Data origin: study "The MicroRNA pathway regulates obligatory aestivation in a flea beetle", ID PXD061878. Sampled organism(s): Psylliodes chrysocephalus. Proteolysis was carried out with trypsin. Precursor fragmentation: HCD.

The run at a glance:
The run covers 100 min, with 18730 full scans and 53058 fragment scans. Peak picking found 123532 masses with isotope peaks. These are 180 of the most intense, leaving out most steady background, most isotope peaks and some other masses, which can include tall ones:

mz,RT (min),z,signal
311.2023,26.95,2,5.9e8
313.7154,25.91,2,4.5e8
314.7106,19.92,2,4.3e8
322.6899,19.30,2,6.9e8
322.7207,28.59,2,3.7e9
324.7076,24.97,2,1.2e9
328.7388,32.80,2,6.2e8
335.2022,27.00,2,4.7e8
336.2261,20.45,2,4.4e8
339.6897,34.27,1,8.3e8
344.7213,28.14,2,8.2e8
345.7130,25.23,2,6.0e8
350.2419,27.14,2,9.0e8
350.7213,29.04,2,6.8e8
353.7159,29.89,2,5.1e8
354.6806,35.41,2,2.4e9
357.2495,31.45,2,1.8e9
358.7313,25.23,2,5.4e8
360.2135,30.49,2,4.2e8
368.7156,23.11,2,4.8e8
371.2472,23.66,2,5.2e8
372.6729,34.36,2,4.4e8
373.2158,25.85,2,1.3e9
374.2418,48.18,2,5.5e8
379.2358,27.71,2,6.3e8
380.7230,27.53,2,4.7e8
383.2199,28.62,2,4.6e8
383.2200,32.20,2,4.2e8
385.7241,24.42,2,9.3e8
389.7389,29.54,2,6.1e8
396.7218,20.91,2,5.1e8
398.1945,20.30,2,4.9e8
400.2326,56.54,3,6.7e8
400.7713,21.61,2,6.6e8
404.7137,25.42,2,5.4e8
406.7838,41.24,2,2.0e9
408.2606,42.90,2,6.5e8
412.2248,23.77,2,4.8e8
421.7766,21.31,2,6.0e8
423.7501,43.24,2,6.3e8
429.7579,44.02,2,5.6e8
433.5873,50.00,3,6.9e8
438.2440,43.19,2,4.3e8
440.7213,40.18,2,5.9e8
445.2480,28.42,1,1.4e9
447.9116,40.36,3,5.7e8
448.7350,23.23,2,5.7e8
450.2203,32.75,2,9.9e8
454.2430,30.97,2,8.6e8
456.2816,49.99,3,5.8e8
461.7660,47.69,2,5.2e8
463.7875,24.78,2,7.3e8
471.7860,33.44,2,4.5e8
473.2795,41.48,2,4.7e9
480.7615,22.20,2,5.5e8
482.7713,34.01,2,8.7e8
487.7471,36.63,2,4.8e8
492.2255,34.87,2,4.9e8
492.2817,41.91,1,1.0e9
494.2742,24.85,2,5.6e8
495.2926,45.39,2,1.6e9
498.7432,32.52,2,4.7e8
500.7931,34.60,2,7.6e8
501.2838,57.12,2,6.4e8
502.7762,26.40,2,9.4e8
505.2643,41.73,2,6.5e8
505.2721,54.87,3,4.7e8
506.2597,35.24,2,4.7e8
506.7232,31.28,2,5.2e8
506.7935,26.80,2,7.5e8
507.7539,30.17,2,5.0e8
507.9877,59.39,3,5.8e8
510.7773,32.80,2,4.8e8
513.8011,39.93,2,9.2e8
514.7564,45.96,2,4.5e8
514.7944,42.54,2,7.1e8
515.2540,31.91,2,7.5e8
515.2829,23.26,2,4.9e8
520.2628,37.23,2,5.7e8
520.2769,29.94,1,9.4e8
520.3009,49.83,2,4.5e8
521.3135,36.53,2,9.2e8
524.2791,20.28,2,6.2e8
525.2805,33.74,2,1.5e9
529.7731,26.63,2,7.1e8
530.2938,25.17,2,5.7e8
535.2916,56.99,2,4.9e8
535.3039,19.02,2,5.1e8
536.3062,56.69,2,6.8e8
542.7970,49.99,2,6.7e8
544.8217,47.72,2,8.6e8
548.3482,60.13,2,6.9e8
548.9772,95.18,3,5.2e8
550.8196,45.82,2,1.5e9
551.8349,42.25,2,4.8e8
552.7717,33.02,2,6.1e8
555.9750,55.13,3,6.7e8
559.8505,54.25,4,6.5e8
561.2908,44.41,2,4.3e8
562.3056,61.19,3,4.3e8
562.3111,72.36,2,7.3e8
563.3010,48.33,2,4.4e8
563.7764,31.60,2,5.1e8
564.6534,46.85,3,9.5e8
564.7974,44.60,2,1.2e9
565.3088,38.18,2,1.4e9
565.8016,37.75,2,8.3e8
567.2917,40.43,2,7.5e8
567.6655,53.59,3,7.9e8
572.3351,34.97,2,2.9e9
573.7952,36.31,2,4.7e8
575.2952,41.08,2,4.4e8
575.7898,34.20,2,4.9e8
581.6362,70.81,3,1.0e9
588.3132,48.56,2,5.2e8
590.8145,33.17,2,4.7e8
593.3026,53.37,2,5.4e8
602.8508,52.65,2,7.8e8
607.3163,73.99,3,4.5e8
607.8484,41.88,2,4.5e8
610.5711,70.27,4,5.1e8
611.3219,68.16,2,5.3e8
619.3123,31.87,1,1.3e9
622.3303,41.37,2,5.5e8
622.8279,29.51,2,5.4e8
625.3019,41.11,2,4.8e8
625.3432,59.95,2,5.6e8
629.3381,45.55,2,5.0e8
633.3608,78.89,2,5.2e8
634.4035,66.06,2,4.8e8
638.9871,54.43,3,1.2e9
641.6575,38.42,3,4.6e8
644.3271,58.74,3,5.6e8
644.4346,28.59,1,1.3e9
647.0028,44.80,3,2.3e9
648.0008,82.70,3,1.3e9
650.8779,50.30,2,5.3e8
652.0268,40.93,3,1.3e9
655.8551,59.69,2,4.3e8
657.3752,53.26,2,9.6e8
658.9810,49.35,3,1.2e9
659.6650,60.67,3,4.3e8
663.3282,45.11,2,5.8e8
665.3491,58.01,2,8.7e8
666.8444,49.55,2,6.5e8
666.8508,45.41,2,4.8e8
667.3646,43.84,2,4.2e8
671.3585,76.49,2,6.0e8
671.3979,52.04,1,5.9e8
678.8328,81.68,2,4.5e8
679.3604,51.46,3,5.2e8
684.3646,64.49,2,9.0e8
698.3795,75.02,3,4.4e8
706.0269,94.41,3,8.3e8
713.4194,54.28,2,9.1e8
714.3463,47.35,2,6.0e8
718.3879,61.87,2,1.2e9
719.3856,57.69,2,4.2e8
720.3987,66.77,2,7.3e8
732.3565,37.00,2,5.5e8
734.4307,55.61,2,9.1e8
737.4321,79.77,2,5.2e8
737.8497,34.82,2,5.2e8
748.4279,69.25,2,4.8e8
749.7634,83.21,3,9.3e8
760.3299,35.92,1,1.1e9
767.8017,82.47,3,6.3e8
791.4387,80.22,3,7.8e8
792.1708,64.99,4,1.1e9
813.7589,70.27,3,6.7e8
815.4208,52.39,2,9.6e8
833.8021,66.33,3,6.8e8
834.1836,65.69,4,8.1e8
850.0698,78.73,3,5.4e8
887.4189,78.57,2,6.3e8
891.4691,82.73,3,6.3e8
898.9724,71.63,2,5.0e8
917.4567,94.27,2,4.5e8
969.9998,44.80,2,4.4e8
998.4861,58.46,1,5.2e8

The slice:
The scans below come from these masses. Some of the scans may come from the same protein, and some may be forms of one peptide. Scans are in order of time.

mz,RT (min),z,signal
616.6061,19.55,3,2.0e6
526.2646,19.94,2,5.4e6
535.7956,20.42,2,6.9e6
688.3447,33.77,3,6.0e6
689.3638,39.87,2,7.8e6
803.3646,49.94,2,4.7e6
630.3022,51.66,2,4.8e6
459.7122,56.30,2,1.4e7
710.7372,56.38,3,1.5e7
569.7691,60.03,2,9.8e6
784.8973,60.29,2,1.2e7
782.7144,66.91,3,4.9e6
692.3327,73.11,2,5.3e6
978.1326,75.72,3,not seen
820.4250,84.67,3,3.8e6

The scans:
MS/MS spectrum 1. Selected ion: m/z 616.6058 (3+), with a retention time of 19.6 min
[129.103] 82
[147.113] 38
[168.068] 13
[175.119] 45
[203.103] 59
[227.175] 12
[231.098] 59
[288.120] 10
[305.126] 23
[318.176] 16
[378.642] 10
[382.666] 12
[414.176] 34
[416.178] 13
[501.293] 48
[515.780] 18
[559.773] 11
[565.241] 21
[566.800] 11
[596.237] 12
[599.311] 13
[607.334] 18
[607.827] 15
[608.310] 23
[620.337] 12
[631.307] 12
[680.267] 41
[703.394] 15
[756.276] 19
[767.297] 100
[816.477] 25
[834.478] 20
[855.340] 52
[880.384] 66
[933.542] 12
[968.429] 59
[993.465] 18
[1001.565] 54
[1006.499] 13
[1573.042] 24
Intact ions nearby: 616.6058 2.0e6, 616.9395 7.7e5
Plausible peptides:
#1 DSQHQC[Carbamidomethyl]VIISDSC[Carbamidomethyl]GGGK, 0.99
From: Nidogen (PSYICH_LOCUS5710, A0A9P0GBN4)
Peak identities: y1 at 147.113 | y4 at 318.176 | y6 at 565.241 | y7 at 680.267 | y8 at 767.297 | y9 at 880.384 | y10 at 993.465 | b5 at 596.237 | b6 at 756.276 | b6^2+ at 378.642 | b7 at 855.340 | b8 at 968.429 | y1-H2O at 129.103 | y5-NH3^2+ at 231.098 | int(II) at 227.175

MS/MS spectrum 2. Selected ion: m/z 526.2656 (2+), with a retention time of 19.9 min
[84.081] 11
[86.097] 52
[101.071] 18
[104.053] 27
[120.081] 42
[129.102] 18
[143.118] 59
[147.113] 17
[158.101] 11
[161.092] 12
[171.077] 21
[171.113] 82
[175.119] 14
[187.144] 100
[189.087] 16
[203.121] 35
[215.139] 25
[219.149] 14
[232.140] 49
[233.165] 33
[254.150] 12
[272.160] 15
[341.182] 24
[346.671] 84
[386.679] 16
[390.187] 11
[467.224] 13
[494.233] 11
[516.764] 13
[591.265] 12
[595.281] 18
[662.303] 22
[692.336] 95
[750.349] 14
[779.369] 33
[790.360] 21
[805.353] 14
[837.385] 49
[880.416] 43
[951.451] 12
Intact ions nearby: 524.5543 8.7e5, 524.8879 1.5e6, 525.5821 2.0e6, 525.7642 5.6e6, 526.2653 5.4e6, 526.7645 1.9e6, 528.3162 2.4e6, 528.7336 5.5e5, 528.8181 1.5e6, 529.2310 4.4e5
Plausible peptides:
#1 VATSPTFDGR as its M+1 isotope, 0.99
From: GB1/RHD3-type G domain-containing protein (PSYICH_LOCUS4033, A0A9P0CLQ6)
Peak identities: y1 at 175.119 | y2 at 232.140 | y4 at 494.233 | y5 at 595.281 | y6 at 692.336 | y6^2+ at 346.671 | y7 at 779.369 | y7^2+ at 390.187 | y8 at 880.416 | y9 at 951.451 | b2 at 171.113 | b3 at 272.160 | y9-H2O^2+ at 467.224 | b3-H2O at 254.150 | b4-H2O at 341.182 | a2 at 143.118 | precursor-H2O^2+ at 516.764 | int(TS-CO) at 161.092 | int(TS-H2O) at 171.077 | int(TS) at 189.087 | imm. F at 120.081

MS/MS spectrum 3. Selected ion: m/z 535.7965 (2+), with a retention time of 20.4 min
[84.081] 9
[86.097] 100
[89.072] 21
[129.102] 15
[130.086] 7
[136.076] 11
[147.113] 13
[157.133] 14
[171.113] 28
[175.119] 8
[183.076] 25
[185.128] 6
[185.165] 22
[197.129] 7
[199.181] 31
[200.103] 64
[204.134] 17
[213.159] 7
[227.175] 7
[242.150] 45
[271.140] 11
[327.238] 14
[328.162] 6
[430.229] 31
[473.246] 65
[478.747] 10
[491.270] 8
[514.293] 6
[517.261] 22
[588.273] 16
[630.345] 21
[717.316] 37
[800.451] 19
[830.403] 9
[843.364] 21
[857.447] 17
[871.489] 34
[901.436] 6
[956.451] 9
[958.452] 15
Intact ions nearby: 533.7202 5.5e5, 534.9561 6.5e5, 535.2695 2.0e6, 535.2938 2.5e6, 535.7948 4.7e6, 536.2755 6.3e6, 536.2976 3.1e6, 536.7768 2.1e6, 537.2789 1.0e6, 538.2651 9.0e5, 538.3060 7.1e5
Plausible peptides:
#1 AQAGIISPEGK, 0.99
From: Nidogen (PSYICH_LOCUS5710, A0A9P0GBN4)
Peak identities: y1 at 147.113 | y2 at 204.134 | y4 at 430.229 | y5 at 517.261 | y6 at 630.345 | y8 at 800.451 | y9 at 871.489 | b2 at 200.103 | b3 at 271.140 | b4 at 328.162 | y1-H2O at 129.102 | y1-NH3 at 130.086 | y10-H2O^2+ at 491.270 | b2-NH3 at 183.076 | int(GI) at 171.113 | int(II-CO) at 199.181 | int(II) at 227.175 | int(AGI) at 242.150 | imm. K-NH3 at 84.081 | imm. L/I at 86.097

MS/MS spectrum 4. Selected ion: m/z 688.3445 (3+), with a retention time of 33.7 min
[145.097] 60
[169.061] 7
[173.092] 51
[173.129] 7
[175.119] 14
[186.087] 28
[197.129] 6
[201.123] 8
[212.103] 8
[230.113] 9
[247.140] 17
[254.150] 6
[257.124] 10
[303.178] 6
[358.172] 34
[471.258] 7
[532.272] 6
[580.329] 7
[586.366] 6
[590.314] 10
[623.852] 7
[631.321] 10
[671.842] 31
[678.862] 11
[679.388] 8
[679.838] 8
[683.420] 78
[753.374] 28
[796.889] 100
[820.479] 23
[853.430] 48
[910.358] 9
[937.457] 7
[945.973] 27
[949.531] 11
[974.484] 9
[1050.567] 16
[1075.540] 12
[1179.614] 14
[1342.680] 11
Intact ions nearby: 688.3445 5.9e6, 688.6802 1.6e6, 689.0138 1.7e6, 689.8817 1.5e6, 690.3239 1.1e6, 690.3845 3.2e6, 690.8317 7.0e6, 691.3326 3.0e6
Plausible peptides:
#1 TAGQISYYETEHPGLIQR, 0.99
From: Nidogen (PSYICH_LOCUS5710, A0A9P0GBN4)
Peak identities: y1 at 175.119 | y2 at 303.178 | y5 at 586.366 | y6 at 683.420 | y7 at 820.479 | y9 at 1050.567 | y10 at 1179.614 | y10^2+ at 590.314 | y11 at 1342.680 | y11^2+ at 671.842 | y12^2+ at 753.374 | y13^2+ at 796.889 | y14^2+ at 853.430 | y16^2+ at 945.973 | b2 at 173.092 | b3 at 230.113 | b4 at 358.172 | b5 at 471.258 | y16-NH3^2+ at 937.457 | b3-H2O at 212.103 | a2 at 145.097 | int(IS-CO) at 173.129 | int(GQ) at 186.087 | int(IS) at 201.123 | int(AGQ) at 257.124

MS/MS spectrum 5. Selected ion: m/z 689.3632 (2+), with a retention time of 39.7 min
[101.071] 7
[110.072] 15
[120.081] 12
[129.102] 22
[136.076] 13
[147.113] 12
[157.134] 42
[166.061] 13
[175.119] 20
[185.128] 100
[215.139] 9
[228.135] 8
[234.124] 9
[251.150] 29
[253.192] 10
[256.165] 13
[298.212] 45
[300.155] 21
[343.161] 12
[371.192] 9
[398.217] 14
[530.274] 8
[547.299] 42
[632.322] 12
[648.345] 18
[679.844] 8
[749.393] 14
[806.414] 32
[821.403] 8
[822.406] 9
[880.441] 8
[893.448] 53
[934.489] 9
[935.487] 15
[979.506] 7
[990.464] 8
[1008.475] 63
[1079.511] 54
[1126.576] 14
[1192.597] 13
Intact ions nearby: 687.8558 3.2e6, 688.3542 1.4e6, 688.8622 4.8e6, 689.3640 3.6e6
Plausible peptides:
#1 LALADSGTTPFQR as its M+1 isotope, 0.99
From: GB1/RHD3-type G domain-containing protein (PSYICH_LOCUS4033, A0A9P0CLQ6)
Peak identities: y1 at 175.119 | y4 at 547.299 | y5 at 648.345 | y6 at 749.393 | y7 at 806.414 | y8 at 893.448 | y9 at 1008.475 | y10 at 1079.511 | y11 at 1192.597 | y12^2+ at 632.322 | b2 at 185.128 | b3 at 298.212 | y4-NH3 at 530.274 | y9-H2O at 990.464 | a2 at 157.134 | int(ALA) at 256.165 | int(LAD) at 300.155 | int(ALAD) at 371.192 | imm. Q at 101.071 | imm. F at 120.081

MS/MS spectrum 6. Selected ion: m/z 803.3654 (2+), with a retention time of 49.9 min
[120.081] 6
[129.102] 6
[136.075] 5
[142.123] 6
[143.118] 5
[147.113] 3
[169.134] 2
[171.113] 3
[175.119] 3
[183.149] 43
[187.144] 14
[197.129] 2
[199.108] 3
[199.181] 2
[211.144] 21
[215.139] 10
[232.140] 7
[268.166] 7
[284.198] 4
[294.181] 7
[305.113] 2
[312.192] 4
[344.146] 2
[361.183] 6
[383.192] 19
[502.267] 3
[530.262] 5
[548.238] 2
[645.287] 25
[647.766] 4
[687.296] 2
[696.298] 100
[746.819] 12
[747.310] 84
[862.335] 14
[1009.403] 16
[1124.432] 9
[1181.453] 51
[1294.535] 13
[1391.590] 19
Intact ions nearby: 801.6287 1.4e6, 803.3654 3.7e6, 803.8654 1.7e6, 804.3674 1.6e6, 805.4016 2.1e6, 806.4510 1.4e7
Plausible peptides:
#1 ITPLGDFDPC[Carbamidomethyl]EEGR, 0.99
From: Nidogen (PSYICH_LOCUS5710, A0A9P0GBN4)
Peak identities: y1 at 175.119 | y2 at 232.140 | y3 at 361.183 | y6 at 747.310 | y7 at 862.335 | y8 at 1009.403 | y9 at 1124.432 | y10 at 1181.453 | y11 at 1294.535 | y11^2+ at 647.766 | y12 at 1391.590 | y12^2+ at 696.298 | y13^2+ at 746.819 | b2 at 215.139 | b3 at 312.192 | y12-H2O^2+ at 687.296 | b2-H2O at 197.129 | b3-H2O at 294.181 | a2 at 187.144 | a3 at 284.198 | int(LG-CO) at 143.118 | int(LG) at 171.113 | int(PL-CO) at 183.149 | int(TP) at 199.108 | int(PL) at 211.144 | int(PLG) at 268.166 | int(PLGD) at 383.192 | int(PLGDF) at 530.262 | int(PLGDFD) at 645.287 | imm. F at 120.081

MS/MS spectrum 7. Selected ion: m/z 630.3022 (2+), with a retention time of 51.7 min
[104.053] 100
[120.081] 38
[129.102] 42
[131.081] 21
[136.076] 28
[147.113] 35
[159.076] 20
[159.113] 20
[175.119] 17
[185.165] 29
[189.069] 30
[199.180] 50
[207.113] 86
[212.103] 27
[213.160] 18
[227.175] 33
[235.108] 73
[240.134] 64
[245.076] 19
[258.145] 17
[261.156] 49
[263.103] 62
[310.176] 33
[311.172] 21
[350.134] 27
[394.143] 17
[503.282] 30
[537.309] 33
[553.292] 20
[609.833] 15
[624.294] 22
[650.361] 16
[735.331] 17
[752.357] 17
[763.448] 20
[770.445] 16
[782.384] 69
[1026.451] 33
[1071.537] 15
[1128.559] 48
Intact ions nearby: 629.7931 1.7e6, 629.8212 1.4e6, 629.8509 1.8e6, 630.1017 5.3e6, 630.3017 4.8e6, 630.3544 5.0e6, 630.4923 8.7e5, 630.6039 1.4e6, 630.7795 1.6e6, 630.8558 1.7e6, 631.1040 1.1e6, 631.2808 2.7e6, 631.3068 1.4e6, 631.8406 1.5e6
Plausible peptides:
#1 MGGDEFSLIYK, 0.99
From: GB1/RHD3-type G domain-containing protein (PSYICH_LOCUS4033, A0A9P0CLQ6)
Peak identities: y1 at 147.113 | y2 at 310.176 | y6 at 770.445 | y9 at 1071.537 | y10 at 1128.559 | b2 at 189.069 | y1-H2O at 129.102 | imm. M at 104.053 | imm. F at 120.081 | imm. Y at 136.076

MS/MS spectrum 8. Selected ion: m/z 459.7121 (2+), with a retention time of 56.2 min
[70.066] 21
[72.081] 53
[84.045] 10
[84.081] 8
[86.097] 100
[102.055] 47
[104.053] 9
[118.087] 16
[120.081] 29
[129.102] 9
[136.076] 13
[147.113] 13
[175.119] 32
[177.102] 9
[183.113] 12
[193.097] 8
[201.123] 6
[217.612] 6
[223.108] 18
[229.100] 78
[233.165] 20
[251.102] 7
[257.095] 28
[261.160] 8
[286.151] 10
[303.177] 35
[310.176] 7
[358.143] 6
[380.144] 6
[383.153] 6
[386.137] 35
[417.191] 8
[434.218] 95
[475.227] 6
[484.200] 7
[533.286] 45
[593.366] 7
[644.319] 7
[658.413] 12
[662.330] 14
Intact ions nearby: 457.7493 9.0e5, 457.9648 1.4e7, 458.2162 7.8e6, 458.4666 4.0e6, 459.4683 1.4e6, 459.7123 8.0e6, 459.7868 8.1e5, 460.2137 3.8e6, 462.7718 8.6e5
Plausible peptides: no reliable match

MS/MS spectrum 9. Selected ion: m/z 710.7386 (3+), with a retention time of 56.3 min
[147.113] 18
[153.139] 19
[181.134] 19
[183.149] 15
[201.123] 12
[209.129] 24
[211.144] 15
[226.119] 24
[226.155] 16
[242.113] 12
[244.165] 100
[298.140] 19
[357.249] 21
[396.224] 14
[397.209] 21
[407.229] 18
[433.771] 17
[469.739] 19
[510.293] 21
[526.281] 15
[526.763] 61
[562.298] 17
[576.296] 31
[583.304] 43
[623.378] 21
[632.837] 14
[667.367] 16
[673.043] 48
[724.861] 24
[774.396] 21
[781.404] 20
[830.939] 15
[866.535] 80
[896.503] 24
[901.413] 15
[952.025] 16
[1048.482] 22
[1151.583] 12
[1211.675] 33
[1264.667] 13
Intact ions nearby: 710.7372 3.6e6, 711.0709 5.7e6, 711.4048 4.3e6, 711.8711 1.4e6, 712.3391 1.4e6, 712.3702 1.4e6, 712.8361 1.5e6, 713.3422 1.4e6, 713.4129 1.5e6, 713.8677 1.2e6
Plausible peptides:
#1 IPQGLLYEHNVPEAVILPK, 0.99
From: Nidogen (PSYICH_LOCUS5710, A0A9P0GBN4)
Peak identities: y1 at 147.113 | y2 at 244.165 | y3 at 357.249 | y8 at 866.535 | y8^2+ at 433.771 | y16^2+ at 896.503 | y18^3+ at 673.043 | b2 at 211.144 | b4 at 396.224 | b9^2+ at 526.281 | b10^2+ at 583.304 | b11 at 1264.667 | b11^2+ at 632.837 | b14^2+ at 781.404 | b15^2+ at 830.939 | y2-H2O at 226.155 | y17-NH3^2+ at 952.025 | a2 at 183.149 | int(PQ) at 226.119 | int(PEA) at 298.140 | int(VPEA) at 397.209 | int(PEAVI) at 510.293 | int(PEAVIL) at 623.378

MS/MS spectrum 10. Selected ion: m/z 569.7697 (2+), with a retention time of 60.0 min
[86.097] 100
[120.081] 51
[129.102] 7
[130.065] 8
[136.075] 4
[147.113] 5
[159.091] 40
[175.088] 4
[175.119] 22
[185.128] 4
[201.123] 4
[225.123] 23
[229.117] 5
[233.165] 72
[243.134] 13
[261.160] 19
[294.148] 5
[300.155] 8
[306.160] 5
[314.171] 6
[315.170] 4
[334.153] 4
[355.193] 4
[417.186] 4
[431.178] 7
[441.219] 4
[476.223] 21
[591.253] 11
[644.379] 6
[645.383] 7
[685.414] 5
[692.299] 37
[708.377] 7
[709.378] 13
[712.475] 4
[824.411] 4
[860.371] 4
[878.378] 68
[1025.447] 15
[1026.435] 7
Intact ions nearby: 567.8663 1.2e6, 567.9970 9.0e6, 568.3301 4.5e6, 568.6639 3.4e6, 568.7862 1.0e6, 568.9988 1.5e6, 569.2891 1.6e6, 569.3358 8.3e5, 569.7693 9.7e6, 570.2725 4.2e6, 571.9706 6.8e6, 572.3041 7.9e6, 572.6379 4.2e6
Plausible peptides:
#1 IFWTDWDR, 0.99
From: Nidogen (PSYICH_LOCUS5710, A0A9P0GBN4)
Peak identities: y1 at 175.119 | y3 at 476.223 | y4 at 591.253 | y5 at 692.299 | y6 at 878.378 | y7 at 1025.447 | b2 at 261.160 | y6-H2O at 860.371 | y6-NH3^2+ at 431.178 | a2 at 233.165 | int(FW-CO) at 306.160 | int(FW) at 334.153 | imm. L/I at 86.097 | imm. F at 120.081 | imm. W at 159.091

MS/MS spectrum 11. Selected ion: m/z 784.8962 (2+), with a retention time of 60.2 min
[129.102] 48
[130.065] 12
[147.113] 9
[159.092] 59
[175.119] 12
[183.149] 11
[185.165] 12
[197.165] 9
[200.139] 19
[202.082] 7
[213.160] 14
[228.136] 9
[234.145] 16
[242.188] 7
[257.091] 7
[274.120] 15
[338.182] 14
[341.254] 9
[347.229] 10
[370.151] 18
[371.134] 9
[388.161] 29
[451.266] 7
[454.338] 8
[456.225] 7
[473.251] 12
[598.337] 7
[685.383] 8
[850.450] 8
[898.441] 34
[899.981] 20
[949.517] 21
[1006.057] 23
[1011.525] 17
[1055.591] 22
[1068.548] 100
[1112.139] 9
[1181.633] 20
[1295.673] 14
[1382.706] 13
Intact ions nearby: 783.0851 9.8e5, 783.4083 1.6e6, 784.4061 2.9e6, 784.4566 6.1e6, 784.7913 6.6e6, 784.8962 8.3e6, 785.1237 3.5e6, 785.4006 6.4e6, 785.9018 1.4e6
Plausible peptides:
#1 WSNIGLDGQFIYR, 0.99
From: Nidogen (PSYICH_LOCUS5710, A0A9P0GBN4)
Peak identities: y1 at 175.119 | y2 at 338.182 | y3 at 451.266 | y4 at 598.337 | y7 at 898.441 | y8 at 1011.525 | y9 at 1068.548 | y10 at 1181.633 | y11 at 1295.673 | y12 at 1382.706 | b2 at 274.120 | b3 at 388.161 | b3-H2O at 370.151 | b3-NH3 at 371.134 | int(NI-CO) at 200.139 | int(SN) at 202.082 | int(NI) at 228.136 | imm. W at 159.092

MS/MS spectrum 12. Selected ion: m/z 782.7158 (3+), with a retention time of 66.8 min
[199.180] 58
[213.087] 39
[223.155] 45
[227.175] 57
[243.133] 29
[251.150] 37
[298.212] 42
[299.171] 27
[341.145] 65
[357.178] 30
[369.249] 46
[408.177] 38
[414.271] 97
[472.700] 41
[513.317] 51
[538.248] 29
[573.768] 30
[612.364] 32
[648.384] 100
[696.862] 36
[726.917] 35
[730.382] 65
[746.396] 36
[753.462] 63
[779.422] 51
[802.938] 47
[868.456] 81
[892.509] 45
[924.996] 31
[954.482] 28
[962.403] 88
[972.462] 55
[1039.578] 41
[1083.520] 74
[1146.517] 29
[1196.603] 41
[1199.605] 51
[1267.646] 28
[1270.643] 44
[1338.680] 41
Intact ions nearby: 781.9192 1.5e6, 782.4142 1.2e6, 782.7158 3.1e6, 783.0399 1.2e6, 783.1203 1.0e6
Plausible peptides:
#1 HISSC[Carbamidomethyl]FTEIAC[Carbamidomethyl]FLMPHPGIK as its M+1 isotope, 0.90
From: GB1/RHD3-type G domain-containing protein (PSYICH_LOCUS4033, A0A9P0CLQ6)
Peak identities: y4 at 414.271 | y6 at 648.384 | y7 at 779.422 | y8 at 892.509 | y9 at 1039.578 | y10 at 1199.605 | y11 at 1270.643 | b2 at 251.150 | b8 at 962.403 | b9^2+ at 538.248 | b10 at 1146.517 | b10^2+ at 573.768 | b7-H2O^2+ at 408.177 | b8-H2O^2+ at 472.700 | a2 at 223.155 | int(EI) at 243.133

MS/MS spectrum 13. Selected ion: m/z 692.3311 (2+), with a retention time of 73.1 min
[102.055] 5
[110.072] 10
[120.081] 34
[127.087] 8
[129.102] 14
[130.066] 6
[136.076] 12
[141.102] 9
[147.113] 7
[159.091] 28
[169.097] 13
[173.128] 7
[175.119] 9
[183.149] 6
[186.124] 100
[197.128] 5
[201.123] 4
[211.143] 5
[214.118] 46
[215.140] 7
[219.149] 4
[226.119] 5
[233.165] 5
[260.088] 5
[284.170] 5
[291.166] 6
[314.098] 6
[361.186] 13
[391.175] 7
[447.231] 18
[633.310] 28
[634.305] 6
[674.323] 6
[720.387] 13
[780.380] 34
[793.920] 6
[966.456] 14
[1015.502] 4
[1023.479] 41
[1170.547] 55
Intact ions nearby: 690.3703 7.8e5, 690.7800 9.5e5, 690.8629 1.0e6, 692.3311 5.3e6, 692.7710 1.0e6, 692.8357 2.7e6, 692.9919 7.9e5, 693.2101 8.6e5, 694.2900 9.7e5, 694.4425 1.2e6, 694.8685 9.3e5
Plausible peptides:
#1 NVFGWFWSANR, 0.99
From: C-type lectin domain-containing protein (PSYICH_LOCUS6052, A0A9P0CS67)
Peak identities: y1 at 175.119 | y4 at 447.231 | y5 at 633.310 | y6 at 780.380 | y7 at 966.456 | y8 at 1023.479 | y9 at 1170.547 | b2 at 214.118 | b3 at 361.186 | a2 at 186.124 | int(FGW) at 391.175 | imm. F at 120.081 | imm. W at 159.091

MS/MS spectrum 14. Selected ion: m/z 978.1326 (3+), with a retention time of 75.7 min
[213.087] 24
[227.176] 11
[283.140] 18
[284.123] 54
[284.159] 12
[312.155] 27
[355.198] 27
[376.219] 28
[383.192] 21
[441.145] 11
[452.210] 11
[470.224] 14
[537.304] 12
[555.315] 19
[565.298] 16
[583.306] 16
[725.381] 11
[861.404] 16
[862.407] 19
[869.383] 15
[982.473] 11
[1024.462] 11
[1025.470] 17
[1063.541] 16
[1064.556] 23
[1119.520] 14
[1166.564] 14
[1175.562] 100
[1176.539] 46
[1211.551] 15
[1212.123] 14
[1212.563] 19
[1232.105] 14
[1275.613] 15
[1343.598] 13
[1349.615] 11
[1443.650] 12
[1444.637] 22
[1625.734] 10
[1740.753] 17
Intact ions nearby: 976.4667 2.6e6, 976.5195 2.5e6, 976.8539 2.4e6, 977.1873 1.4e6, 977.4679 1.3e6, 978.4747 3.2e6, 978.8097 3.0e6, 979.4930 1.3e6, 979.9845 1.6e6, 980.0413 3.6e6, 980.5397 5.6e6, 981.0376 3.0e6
Plausible peptides:
#1 APDVSLPNALTIDFETEHLC[Carbamidomethyl]FADAGTK, 0.90
From: Nidogen (PSYICH_LOCUS5710, A0A9P0GBN4)
Peak identities: y4 at 376.219 | y8 at 869.383 | y9 at 982.473 | y10 at 1119.520 | y12 at 1349.615 | y14 at 1625.734 | y15 at 1740.753 | y21^2+ at 1175.562 | y22^2+ at 1232.105 | y23^2+ at 1275.613 | b3 at 284.123 | b4 at 383.192 | b5 at 470.224 | b6 at 583.306 | y18-H2O^2+ at 1025.470 | y21-H2O^2+ at 1166.564 | b5-H2O at 452.210 | b6-H2O at 565.298 | b22-H2O^2+ at 1212.563 | a4 at 355.198 | a6 at 555.315 | int(PD) at 213.087 | int(PNA) at 283.140 | int(PDV) at 312.155

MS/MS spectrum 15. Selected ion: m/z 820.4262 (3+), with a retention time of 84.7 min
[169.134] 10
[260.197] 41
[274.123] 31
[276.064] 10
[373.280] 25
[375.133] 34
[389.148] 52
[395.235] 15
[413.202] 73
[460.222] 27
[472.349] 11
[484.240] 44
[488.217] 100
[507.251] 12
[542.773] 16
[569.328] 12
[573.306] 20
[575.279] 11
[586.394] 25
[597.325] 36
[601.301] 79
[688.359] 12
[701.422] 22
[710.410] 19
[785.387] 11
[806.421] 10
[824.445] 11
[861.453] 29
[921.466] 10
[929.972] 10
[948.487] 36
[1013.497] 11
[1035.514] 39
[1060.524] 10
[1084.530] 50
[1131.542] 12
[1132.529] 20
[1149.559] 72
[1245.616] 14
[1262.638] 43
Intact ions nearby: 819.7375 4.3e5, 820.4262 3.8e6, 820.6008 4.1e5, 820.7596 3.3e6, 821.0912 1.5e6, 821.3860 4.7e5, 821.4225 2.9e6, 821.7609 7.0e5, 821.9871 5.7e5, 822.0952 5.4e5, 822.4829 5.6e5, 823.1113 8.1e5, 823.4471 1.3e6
Plausible peptides: no reliable match

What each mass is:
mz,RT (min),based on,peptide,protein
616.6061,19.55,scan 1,DSQHQC[Carbamidomethyl]VIISDSC[Carbamidomethyl]GGGK,Nidogen (A0A9P0GBN4)
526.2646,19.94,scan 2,VATSPTFDGR as its M+1 isotope,GB1/RHD3-type G domain-containing protein (A0A9P0CLQ6)
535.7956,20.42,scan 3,AQAGIISPEGK,Nidogen (A0A9P0GBN4)
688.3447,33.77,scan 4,TAGQISYYETEHPGLIQR,Nidogen (A0A9P0GBN4)
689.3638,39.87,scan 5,LALADSGTTPFQR as its M+1 isotope,GB1/RHD3-type G domain-containing protein (A0A9P0CLQ6)
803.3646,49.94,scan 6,ITPLGDFDPC[Carbamidomethyl]EEGR,Nidogen (A0A9P0GBN4)
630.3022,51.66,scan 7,MGGDEFSLIYK,GB1/RHD3-type G domain-containing protein (A0A9P0CLQ6)
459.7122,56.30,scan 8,no label,-
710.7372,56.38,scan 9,IPQGLLYEHNVPEAVILPK,Nidogen (A0A9P0GBN4)
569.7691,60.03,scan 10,IFWTDWDR,Nidogen (A0A9P0GBN4)
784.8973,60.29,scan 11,WSNIGLDGQFIYR,Nidogen (A0A9P0GBN4)
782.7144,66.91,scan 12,HISSC[Carbamidomethyl]FTEIAC[Carbamidomethyl]FLMPHPGIK as its M+1 isotope,GB1/RHD3-type G domain-containing protein (A0A9P0CLQ6)
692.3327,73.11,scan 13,NVFGWFWSANR,C-type lectin domain-containing protein (A0A9P0CS67)
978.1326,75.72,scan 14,APDVSLPNALTIDFETEHLC[Carbamidomethyl]FADAGTK,Nidogen (A0A9P0GBN4)
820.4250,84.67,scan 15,no label,-

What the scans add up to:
- Scans 1, 3, 4, 6, 9, 10, 11 and 14: 8 peptides of Nidogen (PSYICH_LOCUS5710, A0A9P0GBN4). These scans cover residues 23-41, 106-123, 203-213, 231-243, 523-536, 890-906, 1164-1171 and 1192-1218 of its 1342 residues.
- Scans 2, 5, 7 and 12: 4 peptides of GB1/RHD3-type G domain-containing protein (PSYICH_LOCUS4033, A0A9P0CLQ6). These scans cover residues 200-212, 257-286 and 409-419 of its 559 residues.